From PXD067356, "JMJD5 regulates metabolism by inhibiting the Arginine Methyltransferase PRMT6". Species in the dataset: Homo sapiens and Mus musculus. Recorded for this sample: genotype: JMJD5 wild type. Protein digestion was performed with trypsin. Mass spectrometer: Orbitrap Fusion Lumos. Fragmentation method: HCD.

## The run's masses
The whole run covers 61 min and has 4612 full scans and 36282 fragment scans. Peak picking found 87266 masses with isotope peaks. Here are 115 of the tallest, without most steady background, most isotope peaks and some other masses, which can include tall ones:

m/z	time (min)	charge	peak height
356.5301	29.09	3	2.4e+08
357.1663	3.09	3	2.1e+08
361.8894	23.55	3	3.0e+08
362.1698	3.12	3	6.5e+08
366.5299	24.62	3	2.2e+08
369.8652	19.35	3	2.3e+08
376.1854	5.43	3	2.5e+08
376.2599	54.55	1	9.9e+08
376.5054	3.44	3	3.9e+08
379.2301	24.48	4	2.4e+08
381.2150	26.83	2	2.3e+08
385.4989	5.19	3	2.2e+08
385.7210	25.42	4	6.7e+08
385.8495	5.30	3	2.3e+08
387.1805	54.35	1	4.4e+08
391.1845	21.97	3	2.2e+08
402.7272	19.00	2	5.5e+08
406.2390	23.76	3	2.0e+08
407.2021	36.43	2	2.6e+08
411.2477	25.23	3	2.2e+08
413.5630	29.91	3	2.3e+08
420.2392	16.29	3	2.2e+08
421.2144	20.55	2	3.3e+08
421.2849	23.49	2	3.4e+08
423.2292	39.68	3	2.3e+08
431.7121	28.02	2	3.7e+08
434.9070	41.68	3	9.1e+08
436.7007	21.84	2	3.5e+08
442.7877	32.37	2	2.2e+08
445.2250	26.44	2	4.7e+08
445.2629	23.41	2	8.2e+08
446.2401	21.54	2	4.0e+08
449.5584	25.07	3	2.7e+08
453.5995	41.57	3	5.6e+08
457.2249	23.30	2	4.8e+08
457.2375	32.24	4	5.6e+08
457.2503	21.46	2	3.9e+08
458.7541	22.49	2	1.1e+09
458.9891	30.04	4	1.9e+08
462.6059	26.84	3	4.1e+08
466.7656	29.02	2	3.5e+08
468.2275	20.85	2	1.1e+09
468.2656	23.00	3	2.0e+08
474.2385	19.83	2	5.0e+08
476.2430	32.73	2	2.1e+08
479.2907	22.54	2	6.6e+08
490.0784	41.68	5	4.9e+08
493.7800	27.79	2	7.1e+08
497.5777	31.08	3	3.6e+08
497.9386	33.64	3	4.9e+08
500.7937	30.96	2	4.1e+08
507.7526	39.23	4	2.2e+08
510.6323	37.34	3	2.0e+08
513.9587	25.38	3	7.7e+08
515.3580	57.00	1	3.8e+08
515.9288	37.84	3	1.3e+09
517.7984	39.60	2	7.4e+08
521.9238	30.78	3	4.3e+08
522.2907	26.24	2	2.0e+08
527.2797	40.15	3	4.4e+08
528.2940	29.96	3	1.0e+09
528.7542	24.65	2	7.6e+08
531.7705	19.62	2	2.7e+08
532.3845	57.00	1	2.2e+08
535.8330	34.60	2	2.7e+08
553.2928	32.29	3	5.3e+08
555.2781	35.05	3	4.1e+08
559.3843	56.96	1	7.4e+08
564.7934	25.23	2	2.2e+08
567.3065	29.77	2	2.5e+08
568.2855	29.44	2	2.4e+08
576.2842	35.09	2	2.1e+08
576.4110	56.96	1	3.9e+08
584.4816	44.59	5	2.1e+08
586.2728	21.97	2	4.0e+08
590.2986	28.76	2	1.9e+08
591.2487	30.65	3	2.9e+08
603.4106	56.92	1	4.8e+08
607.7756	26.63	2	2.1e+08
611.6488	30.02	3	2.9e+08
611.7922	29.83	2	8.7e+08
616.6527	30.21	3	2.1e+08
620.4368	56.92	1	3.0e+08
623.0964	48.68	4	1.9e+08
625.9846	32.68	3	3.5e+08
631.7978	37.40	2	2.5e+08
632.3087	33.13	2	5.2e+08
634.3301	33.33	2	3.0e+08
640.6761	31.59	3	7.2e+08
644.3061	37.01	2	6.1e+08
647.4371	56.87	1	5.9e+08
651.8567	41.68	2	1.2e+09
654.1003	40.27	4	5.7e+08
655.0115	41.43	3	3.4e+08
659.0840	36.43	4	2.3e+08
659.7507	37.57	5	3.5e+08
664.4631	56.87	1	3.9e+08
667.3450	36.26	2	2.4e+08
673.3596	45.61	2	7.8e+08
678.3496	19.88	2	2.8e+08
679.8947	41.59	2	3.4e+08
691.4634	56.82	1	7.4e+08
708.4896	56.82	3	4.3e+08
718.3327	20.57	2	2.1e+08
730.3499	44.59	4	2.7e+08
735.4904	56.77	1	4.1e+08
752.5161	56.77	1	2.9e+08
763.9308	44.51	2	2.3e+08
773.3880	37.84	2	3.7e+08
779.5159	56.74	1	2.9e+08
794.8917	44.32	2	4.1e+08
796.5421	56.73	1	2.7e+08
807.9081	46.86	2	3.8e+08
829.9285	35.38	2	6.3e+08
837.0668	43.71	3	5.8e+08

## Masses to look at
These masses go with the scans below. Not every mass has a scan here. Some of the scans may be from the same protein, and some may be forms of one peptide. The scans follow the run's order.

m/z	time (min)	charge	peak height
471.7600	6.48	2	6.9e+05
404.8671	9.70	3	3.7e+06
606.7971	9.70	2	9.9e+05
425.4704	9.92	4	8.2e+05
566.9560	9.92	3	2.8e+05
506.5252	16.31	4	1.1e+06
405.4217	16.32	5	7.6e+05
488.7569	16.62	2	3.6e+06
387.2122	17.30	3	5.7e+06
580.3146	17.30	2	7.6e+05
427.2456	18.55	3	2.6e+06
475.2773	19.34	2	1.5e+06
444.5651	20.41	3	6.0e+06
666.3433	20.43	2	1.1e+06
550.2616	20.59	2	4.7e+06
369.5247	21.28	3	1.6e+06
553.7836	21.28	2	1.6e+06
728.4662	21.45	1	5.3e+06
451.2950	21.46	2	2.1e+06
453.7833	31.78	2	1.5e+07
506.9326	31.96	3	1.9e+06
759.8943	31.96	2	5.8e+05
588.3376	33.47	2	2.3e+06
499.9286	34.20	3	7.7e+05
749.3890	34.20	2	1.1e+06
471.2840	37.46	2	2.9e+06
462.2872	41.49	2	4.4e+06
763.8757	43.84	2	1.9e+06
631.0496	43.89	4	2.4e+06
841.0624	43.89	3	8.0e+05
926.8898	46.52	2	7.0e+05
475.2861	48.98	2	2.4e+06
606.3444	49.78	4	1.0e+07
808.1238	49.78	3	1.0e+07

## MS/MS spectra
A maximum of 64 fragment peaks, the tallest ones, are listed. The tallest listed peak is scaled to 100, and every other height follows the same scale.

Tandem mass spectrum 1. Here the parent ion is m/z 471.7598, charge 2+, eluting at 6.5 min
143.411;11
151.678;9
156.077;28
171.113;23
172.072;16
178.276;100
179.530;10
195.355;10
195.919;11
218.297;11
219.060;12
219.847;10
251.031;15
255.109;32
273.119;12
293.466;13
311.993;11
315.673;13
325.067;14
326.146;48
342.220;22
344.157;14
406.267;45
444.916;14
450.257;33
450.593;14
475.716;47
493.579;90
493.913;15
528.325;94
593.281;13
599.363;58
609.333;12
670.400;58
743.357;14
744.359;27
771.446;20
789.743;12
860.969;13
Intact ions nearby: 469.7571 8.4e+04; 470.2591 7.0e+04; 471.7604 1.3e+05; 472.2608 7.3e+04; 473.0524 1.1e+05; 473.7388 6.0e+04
Assignments: y4 = 528.33; y5 +A = 599.36; y6 +A = 670.40; y7 +T = 771.45; b2 +[+43.0058]-GA = 172.07; b3 +T = 273.12; b4 +A = 344.16; b3-H2O = 255.11; b4-H2O = 326.15
Candidates, best first: {"[+43.0058]-GATAAPQRK": "80%", "none of these": "20%"}

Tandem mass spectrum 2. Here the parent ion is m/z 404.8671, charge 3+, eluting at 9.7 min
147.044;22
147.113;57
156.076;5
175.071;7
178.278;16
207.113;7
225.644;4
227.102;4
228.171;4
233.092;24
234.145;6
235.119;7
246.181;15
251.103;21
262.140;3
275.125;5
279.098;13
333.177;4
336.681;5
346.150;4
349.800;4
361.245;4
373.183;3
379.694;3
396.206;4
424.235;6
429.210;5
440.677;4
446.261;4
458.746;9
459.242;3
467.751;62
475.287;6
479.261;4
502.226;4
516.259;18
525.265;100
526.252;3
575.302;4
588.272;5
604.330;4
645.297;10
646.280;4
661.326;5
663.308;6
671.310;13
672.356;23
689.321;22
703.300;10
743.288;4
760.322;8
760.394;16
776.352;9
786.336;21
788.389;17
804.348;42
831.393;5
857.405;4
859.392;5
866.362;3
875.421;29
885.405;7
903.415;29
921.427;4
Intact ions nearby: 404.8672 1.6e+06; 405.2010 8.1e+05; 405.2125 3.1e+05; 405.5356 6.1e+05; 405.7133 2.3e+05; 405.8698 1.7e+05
Assignments: y1 +K = 147.11; y2 +V = 246.18; y5 +AGT = 475.29; y6 +E = 604.33; y8^2 +SR = 424.24; y9^2 +S = 467.75; y10^2 +D = 525.27; b2 +YD = 279.10; b8 = 866.36; y2-H2O = 228.17; y9-H2O^2 = 458.75; y9-NH3^2 = 459.24; y10-H2O^2 = 516.26; a2 = 251.10; SS internal = 175.07; SRE internal = 373.18
Candidates, best first: {"YDSSREAGTVK": "99%"}
Likely interfering peptide: HPELADK, 2+, precursor 405.21. Ions: b2 = 235.12; y2 = 262.14; y3 = 333.18; y4 = 446.26; y5 = 575.30; b6 = 663.31; y6 = 672.36

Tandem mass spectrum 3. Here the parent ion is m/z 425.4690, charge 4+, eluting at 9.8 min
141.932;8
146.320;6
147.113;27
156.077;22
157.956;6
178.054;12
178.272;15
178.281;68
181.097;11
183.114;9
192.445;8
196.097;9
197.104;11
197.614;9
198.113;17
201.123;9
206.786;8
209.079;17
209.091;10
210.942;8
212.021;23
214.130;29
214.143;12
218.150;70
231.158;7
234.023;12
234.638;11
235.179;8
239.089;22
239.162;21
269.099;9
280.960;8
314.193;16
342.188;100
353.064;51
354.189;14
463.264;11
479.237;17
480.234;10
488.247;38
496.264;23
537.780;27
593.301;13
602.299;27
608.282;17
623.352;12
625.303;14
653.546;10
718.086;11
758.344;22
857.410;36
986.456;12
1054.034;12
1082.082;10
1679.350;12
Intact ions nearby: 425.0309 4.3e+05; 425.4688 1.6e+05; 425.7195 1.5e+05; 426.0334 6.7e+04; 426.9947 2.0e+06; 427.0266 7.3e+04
Assignments: y1 +K = 147.11; y2 +A = 218.15; y8^2 = 488.25; y9^2 +V = 537.78; y10^2 +E = 602.30; b2 +GR = 214.13; b3 +Q = 342.19; b5 +PG = 496.26; b6 +E = 625.30; y2-NH3 = 201.12; y7-NH3 = 857.41; y10-H2O^2 = 593.30; b2-NH3 = 197.10; b5-NH3 = 479.24; b6-NH3 = 608.28; a3 = 314.19
Candidates, best first: {"GRQPGEVTREQQDAK": "99%"}

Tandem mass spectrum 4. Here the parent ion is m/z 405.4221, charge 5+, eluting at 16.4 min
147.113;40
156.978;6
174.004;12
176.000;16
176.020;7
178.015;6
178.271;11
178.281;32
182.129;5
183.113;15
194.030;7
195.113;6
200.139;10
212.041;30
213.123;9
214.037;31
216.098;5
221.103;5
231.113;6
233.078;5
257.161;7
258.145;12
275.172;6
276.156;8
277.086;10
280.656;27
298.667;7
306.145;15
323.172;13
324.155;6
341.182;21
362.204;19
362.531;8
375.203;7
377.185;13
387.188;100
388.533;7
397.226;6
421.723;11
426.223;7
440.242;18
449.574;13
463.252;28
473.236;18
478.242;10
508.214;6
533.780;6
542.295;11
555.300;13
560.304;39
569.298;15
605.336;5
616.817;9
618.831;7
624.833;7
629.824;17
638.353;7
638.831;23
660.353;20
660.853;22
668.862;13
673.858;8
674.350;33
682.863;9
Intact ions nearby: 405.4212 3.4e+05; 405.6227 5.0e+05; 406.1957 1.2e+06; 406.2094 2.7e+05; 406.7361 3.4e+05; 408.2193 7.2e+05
Assignments: y1 +K = 147.11; y2 +Q = 275.17; y3 +S = 362.20; y4 +T = 463.25; y5 +P = 560.30; y5^2 = 280.66; b13^2 = 682.86; y2-H2O = 257.16; y2-NH3 = 258.15; y5-H2O = 542.30; b12-NH3^2 = 638.83; b13-H2O^2 = 673.86; b13-NH3^2 = 674.35; a2 = 200.14; GGT internal = 216.10
Candidates, best first: {"QVSVHRSQRGGTAVPTSQK": "90%"}

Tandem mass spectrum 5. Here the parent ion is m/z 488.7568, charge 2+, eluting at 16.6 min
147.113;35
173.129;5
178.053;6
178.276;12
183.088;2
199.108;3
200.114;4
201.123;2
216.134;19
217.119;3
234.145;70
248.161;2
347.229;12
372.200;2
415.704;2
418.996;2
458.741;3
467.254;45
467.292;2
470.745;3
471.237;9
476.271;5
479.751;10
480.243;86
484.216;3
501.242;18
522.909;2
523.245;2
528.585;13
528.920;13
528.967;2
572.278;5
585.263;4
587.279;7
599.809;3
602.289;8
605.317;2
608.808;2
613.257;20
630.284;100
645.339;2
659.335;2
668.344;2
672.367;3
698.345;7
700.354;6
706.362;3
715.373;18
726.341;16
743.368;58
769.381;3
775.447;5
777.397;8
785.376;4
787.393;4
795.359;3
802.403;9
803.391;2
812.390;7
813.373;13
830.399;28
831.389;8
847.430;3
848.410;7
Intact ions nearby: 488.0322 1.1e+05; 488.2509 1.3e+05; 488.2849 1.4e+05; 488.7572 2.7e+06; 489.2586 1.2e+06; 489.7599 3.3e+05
Assignments: y1 +K = 147.11; y2 +S = 234.15; y3 +L = 347.23; y4 +E = 476.27; y5 +E = 605.32; b3 +RQS = 372.20; b4 +E = 501.24; b5 +E = 630.28; b6 +L = 743.37; b7 +S = 830.40; b7^2 = 415.70; y2-H2O = 216.13; y2-NH3 = 217.12; b4-NH3 = 484.22; b5-NH3 = 613.26; b6-NH3 = 726.34; b7-H2O = 812.39; b7-NH3 = 813.37; a5 = 602.29; a6 = 715.37; a7 = 802.40; precursor-H2O^2 = 479.75; precursor-NH3^2 = 480.24; LS-CO internal = 173.13; LS internal = 201.12
Candidates, best first: {"RQSEELSK": "99%"}

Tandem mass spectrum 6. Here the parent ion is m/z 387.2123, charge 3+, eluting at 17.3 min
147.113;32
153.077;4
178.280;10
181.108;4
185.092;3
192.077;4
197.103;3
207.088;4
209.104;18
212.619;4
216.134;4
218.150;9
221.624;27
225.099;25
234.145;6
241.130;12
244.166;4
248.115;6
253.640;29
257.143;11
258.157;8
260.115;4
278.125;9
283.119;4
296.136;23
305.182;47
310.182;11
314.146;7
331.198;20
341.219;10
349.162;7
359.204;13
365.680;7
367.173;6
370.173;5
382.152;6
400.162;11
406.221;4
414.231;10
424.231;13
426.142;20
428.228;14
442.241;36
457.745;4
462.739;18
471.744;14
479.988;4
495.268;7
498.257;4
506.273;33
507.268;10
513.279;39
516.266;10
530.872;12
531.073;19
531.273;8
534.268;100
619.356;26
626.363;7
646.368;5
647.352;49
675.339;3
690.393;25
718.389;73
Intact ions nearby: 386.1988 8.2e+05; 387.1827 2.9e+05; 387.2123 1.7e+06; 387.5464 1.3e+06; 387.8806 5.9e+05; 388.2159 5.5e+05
Assignments: y1 +K = 147.11; y2 +A = 218.15; y3 +S = 305.18; y4 +H = 442.24; y4^2 = 221.62; y5 +A = 513.28; y5^2 = 257.14; y6 +L = 626.36; b2 +TR = 258.16; b4 +EF = 534.27; b5 +L = 647.35; b6 +A = 718.39; b7^2 +H = 428.23; b8^2 +S = 471.74; b9^2 +A = 507.27; y4-H2O = 424.23; y4-H2O^2 = 212.62; y5-H2O = 495.27; b2-NH3 = 241.13; b3-NH3 = 370.17; b8-H2O^2 = 462.74; b9-H2O^2 = 498.26; a3 = 359.20; a4 = 506.27; a5 = 619.36; a6 = 690.39; AH-CO internal = 181.11; HS-CO internal = 197.10; HS-H2O internal = 207.09; AH internal = 209.10; HS internal = 225.10; AHS-H2O internal = 278.13; AHS internal = 296.14; AHSA internal = 367.17
Candidates, best first: {"TREFLAHSAK": "99%"}

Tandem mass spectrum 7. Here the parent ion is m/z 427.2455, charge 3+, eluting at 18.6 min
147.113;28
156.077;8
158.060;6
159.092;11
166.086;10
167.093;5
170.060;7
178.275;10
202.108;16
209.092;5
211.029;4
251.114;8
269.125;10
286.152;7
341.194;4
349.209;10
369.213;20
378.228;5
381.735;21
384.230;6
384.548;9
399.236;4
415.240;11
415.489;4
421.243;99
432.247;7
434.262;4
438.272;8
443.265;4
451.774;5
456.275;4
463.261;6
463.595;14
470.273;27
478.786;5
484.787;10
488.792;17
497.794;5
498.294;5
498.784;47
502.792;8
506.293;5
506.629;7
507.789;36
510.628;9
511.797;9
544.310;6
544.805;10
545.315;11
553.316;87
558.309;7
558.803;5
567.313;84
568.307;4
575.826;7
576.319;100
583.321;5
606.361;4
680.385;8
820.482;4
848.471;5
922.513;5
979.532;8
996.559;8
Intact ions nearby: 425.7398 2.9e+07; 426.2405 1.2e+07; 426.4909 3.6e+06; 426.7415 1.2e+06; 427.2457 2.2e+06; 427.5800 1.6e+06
Assignments: y1 +K = 147.11; y3 +GH = 341.19; y5 +LE = 583.32; y9^2 = 497.79; y10^3 +R = 384.23; b2 +ER = 286.15; b3 +L = 399.24; b4 +A = 470.27; b6^2 +AR = 349.21; b9 +LEG = 996.56; b9^2 = 498.78; b10^2 +H = 567.31; y8-H2O^2 = 432.25; y9-H2O^2 = 488.79; b2-NH3 = 269.13; b6-NH3 = 680.39; b8-NH3 = 922.51; b9-NH3 = 979.53; b10-H2O^2 = 558.31; b10-NH3^2 = 558.80; precursor-H2O^3 = 421.24; y9^2 M+1 = 498.29
Candidates, best first: {"ERLAARLEGHK": "99%"}

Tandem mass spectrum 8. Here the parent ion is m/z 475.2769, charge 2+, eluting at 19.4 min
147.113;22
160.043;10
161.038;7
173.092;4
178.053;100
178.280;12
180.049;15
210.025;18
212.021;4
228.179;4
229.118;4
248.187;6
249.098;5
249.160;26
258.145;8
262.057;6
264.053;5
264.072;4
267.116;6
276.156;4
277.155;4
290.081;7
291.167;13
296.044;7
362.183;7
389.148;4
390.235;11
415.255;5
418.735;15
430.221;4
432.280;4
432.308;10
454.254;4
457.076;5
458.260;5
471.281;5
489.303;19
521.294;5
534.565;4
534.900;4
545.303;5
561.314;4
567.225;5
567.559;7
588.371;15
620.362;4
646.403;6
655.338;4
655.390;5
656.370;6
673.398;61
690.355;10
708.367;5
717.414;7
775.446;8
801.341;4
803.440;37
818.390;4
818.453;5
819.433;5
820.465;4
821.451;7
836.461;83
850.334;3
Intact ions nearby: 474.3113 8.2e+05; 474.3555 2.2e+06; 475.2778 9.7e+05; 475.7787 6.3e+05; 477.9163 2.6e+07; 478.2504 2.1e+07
Assignments: y1 +K = 147.11; y2 +E = 276.16; y6 = 673.40; y7 +Y = 836.46; y7^2 = 418.74; b2 +IY = 277.16; b5 +GRA = 561.31; b7 +LE = 803.44; y2-H2O = 258.15; y6-H2O = 655.39; y6-NH3 = 656.37; y7-H2O = 818.45; y7-NH3 = 819.43; a2 = 249.16; a7 = 775.45
Candidates, best first: {"IYGRALEK": "95%"}

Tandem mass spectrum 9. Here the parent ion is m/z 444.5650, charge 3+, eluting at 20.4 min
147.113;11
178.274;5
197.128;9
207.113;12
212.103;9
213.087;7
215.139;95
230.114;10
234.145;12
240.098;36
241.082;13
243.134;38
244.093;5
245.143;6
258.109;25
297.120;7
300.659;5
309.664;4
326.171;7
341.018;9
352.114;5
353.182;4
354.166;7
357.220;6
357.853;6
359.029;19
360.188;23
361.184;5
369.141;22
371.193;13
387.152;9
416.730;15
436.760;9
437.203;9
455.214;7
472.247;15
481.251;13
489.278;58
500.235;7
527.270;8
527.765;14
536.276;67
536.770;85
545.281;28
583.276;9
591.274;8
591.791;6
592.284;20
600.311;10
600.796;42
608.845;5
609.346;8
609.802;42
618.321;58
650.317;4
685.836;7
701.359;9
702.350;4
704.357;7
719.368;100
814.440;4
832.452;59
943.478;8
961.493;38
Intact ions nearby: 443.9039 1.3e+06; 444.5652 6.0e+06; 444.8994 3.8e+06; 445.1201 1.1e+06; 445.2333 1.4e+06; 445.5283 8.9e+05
Assignments: y1 +K = 147.11; y4 +GRE = 489.28; y4^2 = 245.14; y5 +E = 618.32; y5^2 = 309.66; y6 +T = 719.37; y6^2 = 360.19; y7 +L = 832.45; y7^2 = 416.73; y8 +E = 961.49; y8^2 = 481.25; y9^2 +Q = 545.28; y10^2 +E = 609.80; b2 +LE = 243.13; b3 +Q = 371.19; b4 +E = 500.24; y4-NH3 = 472.25; y5-H2O = 600.31; y5-H2O^2 = 300.66; y6-H2O = 701.36; y7-H2O = 814.44; y8-H2O = 943.48; y9-H2O^2 = 536.28; y9-NH3^2 = 536.77; y10-H2O^2 = 600.80; b3-H2O = 353.18; b3-NH3 = 354.17; a2 = 215.14; EQ-CO internal = 230.11; EQ-H2O internal = 240.10; EQ internal = 258.11; EQE-H2O internal = 369.14; EQE internal = 387.15
Candidates, best first: {"LEQELTEGREK": "99%"}

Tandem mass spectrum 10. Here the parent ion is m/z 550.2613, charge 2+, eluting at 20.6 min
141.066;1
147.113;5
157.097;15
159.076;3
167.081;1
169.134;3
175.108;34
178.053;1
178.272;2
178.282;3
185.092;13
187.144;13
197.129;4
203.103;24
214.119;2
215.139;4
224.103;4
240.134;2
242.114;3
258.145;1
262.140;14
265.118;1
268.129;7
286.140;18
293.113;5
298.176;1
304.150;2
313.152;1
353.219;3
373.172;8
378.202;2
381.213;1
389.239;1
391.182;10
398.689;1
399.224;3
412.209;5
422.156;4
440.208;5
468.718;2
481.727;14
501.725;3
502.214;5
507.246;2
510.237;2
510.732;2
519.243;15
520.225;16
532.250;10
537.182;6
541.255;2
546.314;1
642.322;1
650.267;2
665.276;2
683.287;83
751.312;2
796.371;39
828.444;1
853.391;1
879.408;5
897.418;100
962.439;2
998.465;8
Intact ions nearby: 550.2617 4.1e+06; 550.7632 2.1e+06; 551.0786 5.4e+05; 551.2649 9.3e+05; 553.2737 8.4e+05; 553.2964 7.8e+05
Assignments: y1 +K = 147.11; y2 +D = 262.14; y3 +E = 391.18; y4 +E = 520.23; y5 +Y = 683.29; y6 +I = 796.37; y6^2 = 398.69; y7 +T = 897.42; y8 +T = 998.47; b2 +TT = 203.10; b3 +T = 304.15; y3-H2O = 373.17; y4-H2O = 502.21; y5-H2O = 665.28; y7-H2O = 879.41; y7-H2O^2 = 440.21; b2-H2O = 185.09; b3-H2O = 286.14; b4-H2O = 399.22; a2 = 175.11; precursor-H2O^2 = 541.26; TI-CO internal = 187.14; TI-H2O internal = 197.13; TI internal = 215.14; YE-CO internal = 265.12; YE internal = 293.11; TIY internal = 378.20; YEE internal = 422.16; TIYE internal = 507.25; YEED internal = 537.18
Candidates, best first: {"TTTIYEEDK": "99%"}

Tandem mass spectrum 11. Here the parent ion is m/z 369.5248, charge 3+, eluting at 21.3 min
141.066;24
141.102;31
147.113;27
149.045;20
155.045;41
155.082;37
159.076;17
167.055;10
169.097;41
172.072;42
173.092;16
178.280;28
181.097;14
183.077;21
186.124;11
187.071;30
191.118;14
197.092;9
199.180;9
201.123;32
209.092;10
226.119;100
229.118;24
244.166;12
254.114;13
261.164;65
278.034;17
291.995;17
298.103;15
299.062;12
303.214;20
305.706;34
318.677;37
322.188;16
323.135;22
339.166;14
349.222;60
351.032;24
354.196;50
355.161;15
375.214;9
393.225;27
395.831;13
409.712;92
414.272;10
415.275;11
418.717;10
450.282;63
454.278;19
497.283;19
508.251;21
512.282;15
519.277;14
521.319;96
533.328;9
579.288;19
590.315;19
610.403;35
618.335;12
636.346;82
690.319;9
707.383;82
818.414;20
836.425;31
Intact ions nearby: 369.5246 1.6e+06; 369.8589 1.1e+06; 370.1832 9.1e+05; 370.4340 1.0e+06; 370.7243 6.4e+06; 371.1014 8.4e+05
Assignments: y1 +K = 147.11; y2 +R = 303.21; y3 +F = 450.28; y4 +A = 521.32; y4^2 = 261.16; y5 +D = 636.35; y5^2 = 318.68; y6 +A = 707.38; y6^2 = 354.20; y7 +E = 836.43; y7^2 = 418.72; b2 +GN = 172.07; y5-H2O = 618.34; y7-H2O = 818.41; y7-H2O^2 = 409.71; b2-NH3 = 155.05; b3-NH3 = 254.11; AD-CO internal = 159.08; AD internal = 187.07; VE-CO internal = 201.12; VE internal = 229.12; AFR internal = 375.21
Candidates, best first: {"GNVEADAFRK": "99%"}

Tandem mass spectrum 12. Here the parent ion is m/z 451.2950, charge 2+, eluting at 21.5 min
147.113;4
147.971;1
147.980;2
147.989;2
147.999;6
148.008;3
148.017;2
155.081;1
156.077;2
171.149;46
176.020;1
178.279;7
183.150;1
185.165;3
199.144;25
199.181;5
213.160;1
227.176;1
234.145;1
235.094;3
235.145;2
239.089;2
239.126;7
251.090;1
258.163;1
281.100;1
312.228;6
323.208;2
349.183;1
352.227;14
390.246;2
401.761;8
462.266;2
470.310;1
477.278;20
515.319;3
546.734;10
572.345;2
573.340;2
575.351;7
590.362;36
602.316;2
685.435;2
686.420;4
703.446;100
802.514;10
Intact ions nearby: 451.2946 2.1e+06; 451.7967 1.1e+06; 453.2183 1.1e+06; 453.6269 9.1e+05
Assignments: y1 +K = 147.11; y2 +S = 234.15; y3 +R = 390.25; y4 +S = 477.28; y5 +I = 590.36; y6 +L = 703.45; y6^2 = 352.23; y7 +V = 802.51; y7^2 = 401.76; b2 +VV = 199.14; b3 +L = 312.23; y5-NH3 = 573.34; y6-H2O = 685.44; y6-NH3 = 686.42; a2 = 171.15; VL-CO internal = 185.17; LI-CO internal = 199.18; VL internal = 213.16; LI internal = 227.18; LISR internal = 470.31
Candidates, best first: {"VVLISRSK": "99%"}

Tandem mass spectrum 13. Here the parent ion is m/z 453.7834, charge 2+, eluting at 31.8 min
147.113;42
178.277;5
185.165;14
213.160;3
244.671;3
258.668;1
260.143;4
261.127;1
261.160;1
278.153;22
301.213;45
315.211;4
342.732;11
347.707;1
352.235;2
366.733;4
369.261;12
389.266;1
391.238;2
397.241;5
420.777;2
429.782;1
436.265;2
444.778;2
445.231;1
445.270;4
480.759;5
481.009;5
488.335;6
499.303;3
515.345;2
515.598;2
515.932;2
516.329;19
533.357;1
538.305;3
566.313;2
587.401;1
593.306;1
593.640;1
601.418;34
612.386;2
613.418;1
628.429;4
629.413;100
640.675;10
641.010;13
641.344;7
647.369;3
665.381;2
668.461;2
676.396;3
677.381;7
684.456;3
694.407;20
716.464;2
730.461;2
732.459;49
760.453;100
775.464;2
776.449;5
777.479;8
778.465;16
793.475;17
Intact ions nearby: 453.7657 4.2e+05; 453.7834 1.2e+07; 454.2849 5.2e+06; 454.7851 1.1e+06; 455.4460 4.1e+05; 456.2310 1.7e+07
Assignments: y1 +K = 147.11; y2 +M = 278.15; y3 +L = 391.24; y4 +F = 538.31; y5 +R = 694.41; y5^2 = 347.71; y6 +V = 793.48; y6^2 = 397.24; b2 +LV = 213.16; b3 +R = 369.26; b4 +F = 516.33; b4^2 = 258.67; b5 +L = 629.41; b5^2 = 315.21; b6 +M = 760.45; y2-H2O = 260.14; y2-NH3 = 261.13; y5-NH3 = 677.38; y6-NH3 = 776.45; b3-NH3 = 352.24; b4-NH3 = 499.30; b5-NH3 = 612.39; a2 = 185.17; a4 = 488.34; a5 = 601.42; a6 = 732.46; precursor-H2O^2 = 444.78; precursor-NH3^2 = 445.27; FL internal = 261.16
Candidates, best first: {"LVRFLMK": "99%"}

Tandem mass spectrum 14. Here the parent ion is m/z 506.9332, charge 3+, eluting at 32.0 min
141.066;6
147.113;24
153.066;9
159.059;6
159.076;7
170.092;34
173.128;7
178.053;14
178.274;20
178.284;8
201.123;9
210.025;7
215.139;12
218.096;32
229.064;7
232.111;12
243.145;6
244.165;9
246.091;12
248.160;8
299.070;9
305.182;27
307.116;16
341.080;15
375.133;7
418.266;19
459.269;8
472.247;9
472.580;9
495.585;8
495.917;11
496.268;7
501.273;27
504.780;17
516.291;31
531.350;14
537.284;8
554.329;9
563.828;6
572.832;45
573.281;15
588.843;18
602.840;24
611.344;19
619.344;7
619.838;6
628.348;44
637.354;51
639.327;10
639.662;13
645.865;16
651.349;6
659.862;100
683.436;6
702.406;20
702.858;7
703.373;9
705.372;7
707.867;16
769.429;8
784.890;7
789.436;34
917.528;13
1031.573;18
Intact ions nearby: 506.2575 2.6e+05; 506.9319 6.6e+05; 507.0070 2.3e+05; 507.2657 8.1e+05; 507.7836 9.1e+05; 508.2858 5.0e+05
Assignments: y1 +K = 147.11; y2 +T = 248.16; y3 +G = 305.18; y4 +L = 418.27; y5 +L = 531.35; y7 +EE = 789.44; y8 +K = 917.53; y8^2 = 459.27; y9 +N = 1031.57; y9^2 = 516.29; y10^2 +I = 572.83; y11^2 +E = 637.35; b2 +NM = 246.09; b3 +E = 375.13; y4-NH3^2 = 201.12; y10-H2O^2 = 563.83; y11-H2O^2 = 628.35; b2-NH3 = 229.06; a2 = 218.10
Candidates, best first: {"NMEINKEELLGTK": "99%"}

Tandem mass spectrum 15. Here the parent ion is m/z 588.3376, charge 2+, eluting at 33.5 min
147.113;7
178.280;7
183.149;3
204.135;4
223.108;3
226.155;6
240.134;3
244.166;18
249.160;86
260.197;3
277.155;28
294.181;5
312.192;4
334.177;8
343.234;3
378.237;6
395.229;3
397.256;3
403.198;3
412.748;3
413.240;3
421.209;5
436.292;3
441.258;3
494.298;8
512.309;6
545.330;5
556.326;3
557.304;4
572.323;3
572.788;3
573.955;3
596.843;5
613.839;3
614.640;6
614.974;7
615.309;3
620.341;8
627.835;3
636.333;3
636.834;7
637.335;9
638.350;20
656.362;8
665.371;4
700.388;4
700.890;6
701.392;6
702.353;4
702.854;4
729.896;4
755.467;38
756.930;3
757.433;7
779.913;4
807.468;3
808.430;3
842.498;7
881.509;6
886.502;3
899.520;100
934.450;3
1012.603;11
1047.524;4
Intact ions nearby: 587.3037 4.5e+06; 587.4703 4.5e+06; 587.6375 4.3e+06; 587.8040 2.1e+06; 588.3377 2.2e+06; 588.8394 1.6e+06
Assignments: y1 +K = 147.11; y2 +P = 244.17; y3 +V = 343.23; y5 +TT = 545.33; y7 +PI = 755.47; y7^2 = 378.24; y8 +S = 842.50; y9 +G = 899.52; y10 +L = 1012.60; b2 +YL = 277.16; b3 +G = 334.18; b4 +S = 421.21; y2-H2O = 226.16; y8-H2O^2 = 412.75; y8-NH3^2 = 413.24; y9-H2O = 881.51; y9-H2O^2 = 441.26; b4-H2O = 403.20; a2 = 249.16; PIT-H2O internal = 294.18; PIT internal = 312.19; PITTV internal = 512.31
Candidates, best first: {"YLGSPITTVPK": "99%"}

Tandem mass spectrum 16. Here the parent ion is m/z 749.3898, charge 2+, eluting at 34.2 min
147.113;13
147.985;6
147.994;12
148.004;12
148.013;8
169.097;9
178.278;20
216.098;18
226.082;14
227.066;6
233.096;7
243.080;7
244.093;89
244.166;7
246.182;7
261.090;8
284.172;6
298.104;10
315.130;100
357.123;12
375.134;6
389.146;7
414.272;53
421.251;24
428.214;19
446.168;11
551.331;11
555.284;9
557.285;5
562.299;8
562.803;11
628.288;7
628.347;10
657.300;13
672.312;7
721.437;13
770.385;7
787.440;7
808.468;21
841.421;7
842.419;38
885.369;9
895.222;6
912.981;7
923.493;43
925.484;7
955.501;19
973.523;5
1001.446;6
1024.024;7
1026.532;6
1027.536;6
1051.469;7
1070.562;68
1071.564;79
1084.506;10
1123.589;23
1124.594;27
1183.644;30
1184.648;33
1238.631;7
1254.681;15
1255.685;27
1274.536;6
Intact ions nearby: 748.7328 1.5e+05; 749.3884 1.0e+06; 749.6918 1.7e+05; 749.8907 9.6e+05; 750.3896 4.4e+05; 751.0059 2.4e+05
Assignments: y1 +K = 147.11; y2 +V = 246.18; y4 +PA = 414.27; y5 +H = 551.33; y7 +GL = 721.44; y8 +S = 808.47; y9 +D = 923.49; y10 +F = 1070.56; y11 +L = 1183.64; y12 +A = 1254.68; b2 +NE = 244.09; b3 +A = 315.13; b4 +L = 428.21; b10 = 1084.51; b2-H2O = 226.08; b2-NH3 = 227.07; b3-NH3 = 298.10; a2 = 216.10; PA internal = 169.10; y10 M+1 = 1071.56; y11 M+1 = 1184.65
Candidates, best first: {"NEALFDSGLHPAVK": "99%"}

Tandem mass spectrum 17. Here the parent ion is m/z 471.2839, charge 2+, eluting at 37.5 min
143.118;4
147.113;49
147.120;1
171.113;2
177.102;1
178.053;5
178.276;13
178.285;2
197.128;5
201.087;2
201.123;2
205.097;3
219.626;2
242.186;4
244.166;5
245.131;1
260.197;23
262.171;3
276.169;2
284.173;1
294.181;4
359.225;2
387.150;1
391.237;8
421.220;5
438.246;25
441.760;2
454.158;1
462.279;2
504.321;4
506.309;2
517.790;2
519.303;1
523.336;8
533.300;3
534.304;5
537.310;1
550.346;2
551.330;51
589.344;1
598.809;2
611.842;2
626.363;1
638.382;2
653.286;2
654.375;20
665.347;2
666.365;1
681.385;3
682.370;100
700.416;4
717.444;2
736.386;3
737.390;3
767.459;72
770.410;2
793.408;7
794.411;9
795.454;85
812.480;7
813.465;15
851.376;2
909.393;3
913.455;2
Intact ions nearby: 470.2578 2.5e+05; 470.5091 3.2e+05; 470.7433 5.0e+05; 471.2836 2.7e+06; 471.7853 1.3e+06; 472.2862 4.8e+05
Assignments: y1 +K = 147.11; y2 +L = 260.20; y3 +M = 391.24; y4 +I = 504.32; y6 +GR = 717.44; y6^2 = 359.23; b4 = 438.25; b4^2 = 219.63; b5 +I = 551.33; b5^2 = 276.17; b6 +M = 682.37; b7 +L = 795.45; y2-H2O = 242.19; y6-NH3 = 700.42; b4-NH3 = 421.22; b5-NH3 = 534.30; b6-NH3 = 665.35; a2 = 197.13; a5 = 523.34; a6 = 654.38; a7 = 767.46; precursor-H2O^2 = 462.28; LG-CO internal = 143.12; LG internal = 171.11; IM internal = 245.13
Candidates, best first: {"[-17.0265]-QLGRIMLK": "99%"}

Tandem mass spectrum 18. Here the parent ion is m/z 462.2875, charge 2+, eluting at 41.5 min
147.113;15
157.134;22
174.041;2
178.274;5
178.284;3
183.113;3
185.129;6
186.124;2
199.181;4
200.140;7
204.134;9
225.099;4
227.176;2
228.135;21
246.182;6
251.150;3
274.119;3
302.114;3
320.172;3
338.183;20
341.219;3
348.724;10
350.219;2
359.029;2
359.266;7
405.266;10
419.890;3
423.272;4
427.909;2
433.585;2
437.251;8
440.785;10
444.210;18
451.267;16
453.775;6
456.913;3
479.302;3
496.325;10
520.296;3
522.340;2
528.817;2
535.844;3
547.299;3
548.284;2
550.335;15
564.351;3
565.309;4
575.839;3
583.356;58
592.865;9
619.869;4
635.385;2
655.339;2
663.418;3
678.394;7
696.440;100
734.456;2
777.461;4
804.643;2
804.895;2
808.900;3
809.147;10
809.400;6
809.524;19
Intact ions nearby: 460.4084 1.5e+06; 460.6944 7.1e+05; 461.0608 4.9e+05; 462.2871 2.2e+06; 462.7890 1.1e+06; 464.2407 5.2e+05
Assignments: y1 +K = 147.11; y2 +V = 246.18; y3 +L = 359.27; y4 +H = 496.33; b2 +AK = 200.14; b5 +DLH = 565.31; b6 +L = 678.39; b7 +V = 777.46; y4-NH3 = 479.30; b2-NH3 = 183.11; b5-H2O = 547.30; b5-NH3 = 548.28; precursor-NH3^2 = 453.78
Candidates, best first: {"AKDLHLVK": "90%"}

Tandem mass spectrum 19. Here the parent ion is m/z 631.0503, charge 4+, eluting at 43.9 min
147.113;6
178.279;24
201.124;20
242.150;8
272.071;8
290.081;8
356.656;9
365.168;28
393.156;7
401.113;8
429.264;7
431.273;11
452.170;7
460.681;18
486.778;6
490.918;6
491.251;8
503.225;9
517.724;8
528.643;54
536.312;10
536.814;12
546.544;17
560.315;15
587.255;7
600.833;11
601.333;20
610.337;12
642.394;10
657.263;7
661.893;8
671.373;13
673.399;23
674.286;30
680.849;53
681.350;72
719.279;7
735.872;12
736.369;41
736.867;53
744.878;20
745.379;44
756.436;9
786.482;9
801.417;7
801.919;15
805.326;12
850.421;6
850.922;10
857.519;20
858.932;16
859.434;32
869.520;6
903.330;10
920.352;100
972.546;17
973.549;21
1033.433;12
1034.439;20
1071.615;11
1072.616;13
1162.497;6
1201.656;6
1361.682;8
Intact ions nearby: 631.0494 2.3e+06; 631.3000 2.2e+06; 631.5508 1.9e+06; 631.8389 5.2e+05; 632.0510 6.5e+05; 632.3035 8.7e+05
Assignments: y1 +K = 147.11; y3 +RQ = 431.27; y4 +E = 560.32; y5 +L = 673.40; y6 +L = 786.48; y7 +A = 857.52; y7^2 = 429.26; y8 +D = 972.55; y8^2 = 486.78; y9 +V = 1071.62; y9^2 = 536.31; y10^2 +E = 600.83; y11^2 +C[+57.0215] = 680.85; y12^2 +Q = 744.88; y13^2 +I = 801.42; y14^2 +D = 858.93; b5 = 587.26; b6 +S = 674.29; b7 +M = 805.33; b8 +D = 920.35; b8^2 = 460.68; b9 +I = 1033.43; y12-H2O^2 = 735.87; y12-NH3^2 = 736.37; y14-NH3^2 = 850.42; b6-NH3 = 657.26; b8-NH3 = 903.33; b8-NH3^2 = 452.17; IQ internal = 242.15; C[+57.0215]E-H2O internal = 272.07; C[+57.0215]E internal = 290.08; y9^2 M+1 = 536.81; y11^2 M+1 = 681.35; y12-NH3^2 M+1 = 736.87; y14-NH3^2 M+1 = 850.92; y14^2 M+1 = 859.43; y8 M+1 = 973.55; y9 M+1 = 1072.62
Candidates, best first: {"SNDRNSMDIQC[+57.0215]EVDALLERQK": "99%"}

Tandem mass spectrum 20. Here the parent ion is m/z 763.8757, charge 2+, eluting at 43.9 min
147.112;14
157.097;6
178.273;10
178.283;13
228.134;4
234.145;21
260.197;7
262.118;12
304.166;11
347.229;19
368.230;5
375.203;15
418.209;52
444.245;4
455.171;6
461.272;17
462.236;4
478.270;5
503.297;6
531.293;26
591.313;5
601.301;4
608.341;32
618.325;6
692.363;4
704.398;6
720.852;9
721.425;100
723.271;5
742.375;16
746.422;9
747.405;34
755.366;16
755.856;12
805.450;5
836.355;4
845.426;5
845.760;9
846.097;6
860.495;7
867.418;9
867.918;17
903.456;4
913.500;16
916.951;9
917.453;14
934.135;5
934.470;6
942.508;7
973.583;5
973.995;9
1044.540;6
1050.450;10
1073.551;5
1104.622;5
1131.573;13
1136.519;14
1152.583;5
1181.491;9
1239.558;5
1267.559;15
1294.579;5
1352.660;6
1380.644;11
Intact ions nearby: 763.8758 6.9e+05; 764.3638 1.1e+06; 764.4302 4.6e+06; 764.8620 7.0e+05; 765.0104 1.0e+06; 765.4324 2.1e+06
Assignments: y1 +K = 147.11; y2 +L = 260.20; y9 = 1152.58; b9 = 1136.52; b10 +M = 1267.56; b11 +L = 1380.64; a10 = 1239.56; precursor-NH3^2 = 755.37
Candidates, best first: {"[+43.0058]-MSLNERFTNMLK": "35%", "QC[+57.0215]GKAFTC[+57.0215]LNSLK": "10%", "none of these": "55%"}

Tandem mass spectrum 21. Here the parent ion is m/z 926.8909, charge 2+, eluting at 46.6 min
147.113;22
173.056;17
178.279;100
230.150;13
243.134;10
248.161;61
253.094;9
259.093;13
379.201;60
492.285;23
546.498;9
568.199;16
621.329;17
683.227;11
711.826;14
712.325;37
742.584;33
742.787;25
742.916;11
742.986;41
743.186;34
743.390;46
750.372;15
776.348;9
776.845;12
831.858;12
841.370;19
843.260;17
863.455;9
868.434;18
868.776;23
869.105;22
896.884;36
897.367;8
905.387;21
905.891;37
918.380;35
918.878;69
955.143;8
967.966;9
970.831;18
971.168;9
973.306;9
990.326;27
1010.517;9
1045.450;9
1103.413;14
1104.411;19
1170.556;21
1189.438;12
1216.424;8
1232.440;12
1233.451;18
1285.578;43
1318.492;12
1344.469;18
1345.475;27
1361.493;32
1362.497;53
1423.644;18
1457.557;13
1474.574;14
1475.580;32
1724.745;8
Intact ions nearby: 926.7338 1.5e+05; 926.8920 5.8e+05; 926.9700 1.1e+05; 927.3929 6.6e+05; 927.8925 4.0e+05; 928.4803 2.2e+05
Assignments: y1 +K = 147.11; y2 +T = 248.16; y3 +M = 379.20; y4 +I = 492.29; y5 +E = 621.33; y6 +E = 750.37; y7 +L = 863.46; y8 +F = 1010.52; y9 +C[+57.0215] = 1170.56; y10 +D = 1285.58; y11^2 +H = 711.83; y12^2 +E = 776.35; b1 +[+43.0058]-E = 173.06; b4 +EEH = 568.20; b5 +D = 683.23; b6 +C[+57.0215] = 843.26; b7 +F = 990.33; b8 +L = 1103.41; b9 +E = 1232.44; b10 +E = 1361.49; b11 +I = 1474.57; y2-H2O = 230.15; y13-H2O^2 = 831.86; precursor-NH3^2 = 918.38; y12^2 M+1 = 776.85; precursor-NH3^2 M+1 = 918.88; b9 M+1 = 1233.45; b10 M+1 = 1362.50
Candidates, best first: {"[+43.0058]-EEEHDC[+57.0215]FLEEIMTK": "75%", "none of these": "25%"}

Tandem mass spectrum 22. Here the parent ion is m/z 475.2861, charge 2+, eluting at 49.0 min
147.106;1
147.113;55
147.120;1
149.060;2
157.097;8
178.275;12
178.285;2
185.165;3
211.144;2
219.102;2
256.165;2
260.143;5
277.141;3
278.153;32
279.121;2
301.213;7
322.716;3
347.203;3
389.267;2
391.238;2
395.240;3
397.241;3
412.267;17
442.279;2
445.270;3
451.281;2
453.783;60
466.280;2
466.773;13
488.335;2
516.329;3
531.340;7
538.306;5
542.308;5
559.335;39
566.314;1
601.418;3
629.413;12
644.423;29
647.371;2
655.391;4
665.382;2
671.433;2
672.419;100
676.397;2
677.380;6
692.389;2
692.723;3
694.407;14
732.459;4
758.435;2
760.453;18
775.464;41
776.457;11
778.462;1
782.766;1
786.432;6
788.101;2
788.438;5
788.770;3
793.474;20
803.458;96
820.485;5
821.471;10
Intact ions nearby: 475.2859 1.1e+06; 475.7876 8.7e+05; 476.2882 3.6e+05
Relative to scan 13, the neutral mass is about 43.01 Da heavier. The peaks in common include scan 13's y1, y2, y3, y4, y5, y6 and y6^2. Moved by the same mass: that scan's b2 to 256.17, b3 to 412.27, b4 to 559.34, b5 to 672.42, b6 to 803.46.
Assignments: y1 +K = 147.11; y2 +M = 278.15; y3 +L = 391.24; y4 +F = 538.31; y5 +R = 694.41; y6 +V = 793.47; y6^2 = 397.24; b1 +[+43.0058]-L = 157.10; b2 +V = 256.17; b3 +R = 412.27; b4 +F = 559.34; b5 +L = 672.42; b6 +M = 803.46; y2-H2O = 260.14; y5-NH3 = 677.38; b3-NH3 = 395.24; b4-NH3 = 542.31; b5-NH3 = 655.39; b6-NH3 = 786.43; a4 = 531.34; a5 = 644.42; a6 = 775.46; precursor-H2O^2 = 466.28; precursor-NH3^2 = 466.77; VRFL internal = 516.33
Candidates, best first: {"[+43.0058]-LVRFLMK": "90%"}

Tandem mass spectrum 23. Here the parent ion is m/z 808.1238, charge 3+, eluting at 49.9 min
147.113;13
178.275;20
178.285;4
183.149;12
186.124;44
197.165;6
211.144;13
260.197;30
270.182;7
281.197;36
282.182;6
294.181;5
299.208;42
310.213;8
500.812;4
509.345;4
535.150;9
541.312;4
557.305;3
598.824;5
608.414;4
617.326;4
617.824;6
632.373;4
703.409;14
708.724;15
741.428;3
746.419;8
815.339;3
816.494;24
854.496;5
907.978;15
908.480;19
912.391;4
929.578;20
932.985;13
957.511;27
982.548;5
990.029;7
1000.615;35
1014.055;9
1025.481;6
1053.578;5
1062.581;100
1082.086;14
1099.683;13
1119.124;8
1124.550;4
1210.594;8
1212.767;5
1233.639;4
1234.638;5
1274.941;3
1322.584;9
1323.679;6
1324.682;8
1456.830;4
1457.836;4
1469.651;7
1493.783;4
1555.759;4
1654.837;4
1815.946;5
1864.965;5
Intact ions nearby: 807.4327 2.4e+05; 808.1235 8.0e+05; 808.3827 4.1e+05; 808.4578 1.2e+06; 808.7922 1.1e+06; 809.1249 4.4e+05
Assignments: y1 +K = 147.11; y2 +L = 260.20; y5 +RTD = 632.37; y6 +A = 703.41; y7 +I = 816.49; y8 +I = 929.58; y9 +A = 1000.62; y9^2 = 500.81; y10 +V = 1099.68; y11 +L = 1212.77; y13 +DE = 1456.83; y16^2 +NED = 907.98; y17^2 +V = 957.51; y18^2 +I = 1014.06; y19^2 +P = 1062.58; y19^3 = 708.72; y20^2 +L = 1119.12; y20^3 = 746.42; b2 +GK = 186.12; b3 +L = 299.21; b5 +PI = 509.35; b6 +V = 608.41; b11 = 1210.59; b12 +L = 1323.68; b14 +VA = 1493.78; b20^2 = 1082.09; y19-H2O^2 = 1053.58; b3-H2O = 281.20; b3-NH3 = 282.18; LP-CO internal = 183.15; LP internal = 211.14; PIV internal = 310.21; y16^2 M+1 = 908.48; b12 M+1 = 1324.68; y13 M+1 = 1457.84
Candidates, best first: {"GKLPIVNEDDELVAIIARTDLK": "99%"}

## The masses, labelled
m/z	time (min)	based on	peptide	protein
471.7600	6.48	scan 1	[+43.0058]-GATAAPQRK (uncertain)	WBP11, if the peptide is right
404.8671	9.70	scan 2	YDSSREAGTVK	THOC3
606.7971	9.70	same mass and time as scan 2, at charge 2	YDSSREAGTVK	THOC3
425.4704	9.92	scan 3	GRQPGEVTREQQDAK	TRIM26
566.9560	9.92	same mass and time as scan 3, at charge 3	GRQPGEVTREQQDAK	TRIM26
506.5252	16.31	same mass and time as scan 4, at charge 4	QVSVHRSQRGGTAVPTSQK	TIMM21
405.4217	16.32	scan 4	QVSVHRSQRGGTAVPTSQK	TIMM21
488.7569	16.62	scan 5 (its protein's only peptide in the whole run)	RQSEELSK	POF1B (rests on one peptide)
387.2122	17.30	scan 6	TREFLAHSAK	THOC3
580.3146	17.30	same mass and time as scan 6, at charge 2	TREFLAHSAK	THOC3
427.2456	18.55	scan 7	ERLAARLEGHK	CDC73
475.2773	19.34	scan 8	IYGRALEK	TIMM21
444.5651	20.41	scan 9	LEQELTEGREK	TRIM26
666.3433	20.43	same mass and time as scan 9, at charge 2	LEQELTEGREK	TRIM26
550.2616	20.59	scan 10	TTTIYEEDK	KIF23
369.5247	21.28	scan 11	GNVEADAFRK	FBXO22
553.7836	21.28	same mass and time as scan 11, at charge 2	GNVEADAFRK	FBXO22
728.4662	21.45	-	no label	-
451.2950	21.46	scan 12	VVLISRSK	HSD17B12
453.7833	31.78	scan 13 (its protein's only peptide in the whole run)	LVRFLMK	SNRPD1 (rests on one peptide)
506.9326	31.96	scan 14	NMEINKEELLGTK	MRPS35
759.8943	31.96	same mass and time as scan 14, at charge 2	NMEINKEELLGTK	MRPS35
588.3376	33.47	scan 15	YLGSPITTVPK	CDC25C
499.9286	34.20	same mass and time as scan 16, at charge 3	NEALFDSGLHPAVK	NEIL3
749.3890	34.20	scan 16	NEALFDSGLHPAVK	NEIL3
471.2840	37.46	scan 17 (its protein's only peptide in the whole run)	[-17.0265]-QLGRIMLK	SNRPE (rests on one peptide)
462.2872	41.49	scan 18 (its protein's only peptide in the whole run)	AKDLHLVK	Rab3gap2 (rests on one peptide)
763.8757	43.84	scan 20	[+43.0058]-MSLNERFTNMLK (only a guess)	CHTOP, if the peptide is right
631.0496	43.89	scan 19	SNDRNSMDIQC[+57.0215]EVDALLERQK	KIF23
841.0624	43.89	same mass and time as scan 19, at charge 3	SNDRNSMDIQC[+57.0215]EVDALLERQK	KIF23
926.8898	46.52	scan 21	[+43.0058]-EEEHDC[+57.0215]FLEEIMTK (uncertain)	IMPDH2, if the peptide is right
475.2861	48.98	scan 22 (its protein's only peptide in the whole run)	[+43.0058]-LVRFLMK	SNRPD1 (rests on one peptide)
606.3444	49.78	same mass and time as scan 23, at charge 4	GKLPIVNEDDELVAIIARTDLK	IMPDH2
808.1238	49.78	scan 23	GKLPIVNEDDELVAIIARTDLK	IMPDH2

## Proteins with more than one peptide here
- Scans 2 and 6: 2 peptides of THO complex subunit 3 (THOC3, Q96J01). These scans cover residues 48-57 and 333-343 of its 351 residues.
- Scans 3 and 9: 2 peptides of Tripartite motif-containing protein 26 (TRIM26, Q12899). These scans cover residues 86-100 and 213-223 of its 539 residues.
- Scans 4 and 8: 2 peptides of Mitochondrial import inner membrane translocase subunit Tim21 (TIMM21, Q9BVV7). These scans cover residues 82-100 and 141-148 of its 248 residues.
- Scans 10 and 19: 2 peptides of Kinesin-like protein KIF23 (KIF23, Q02241). These scans cover residues 155-175 and 578-586 of its 960 residues.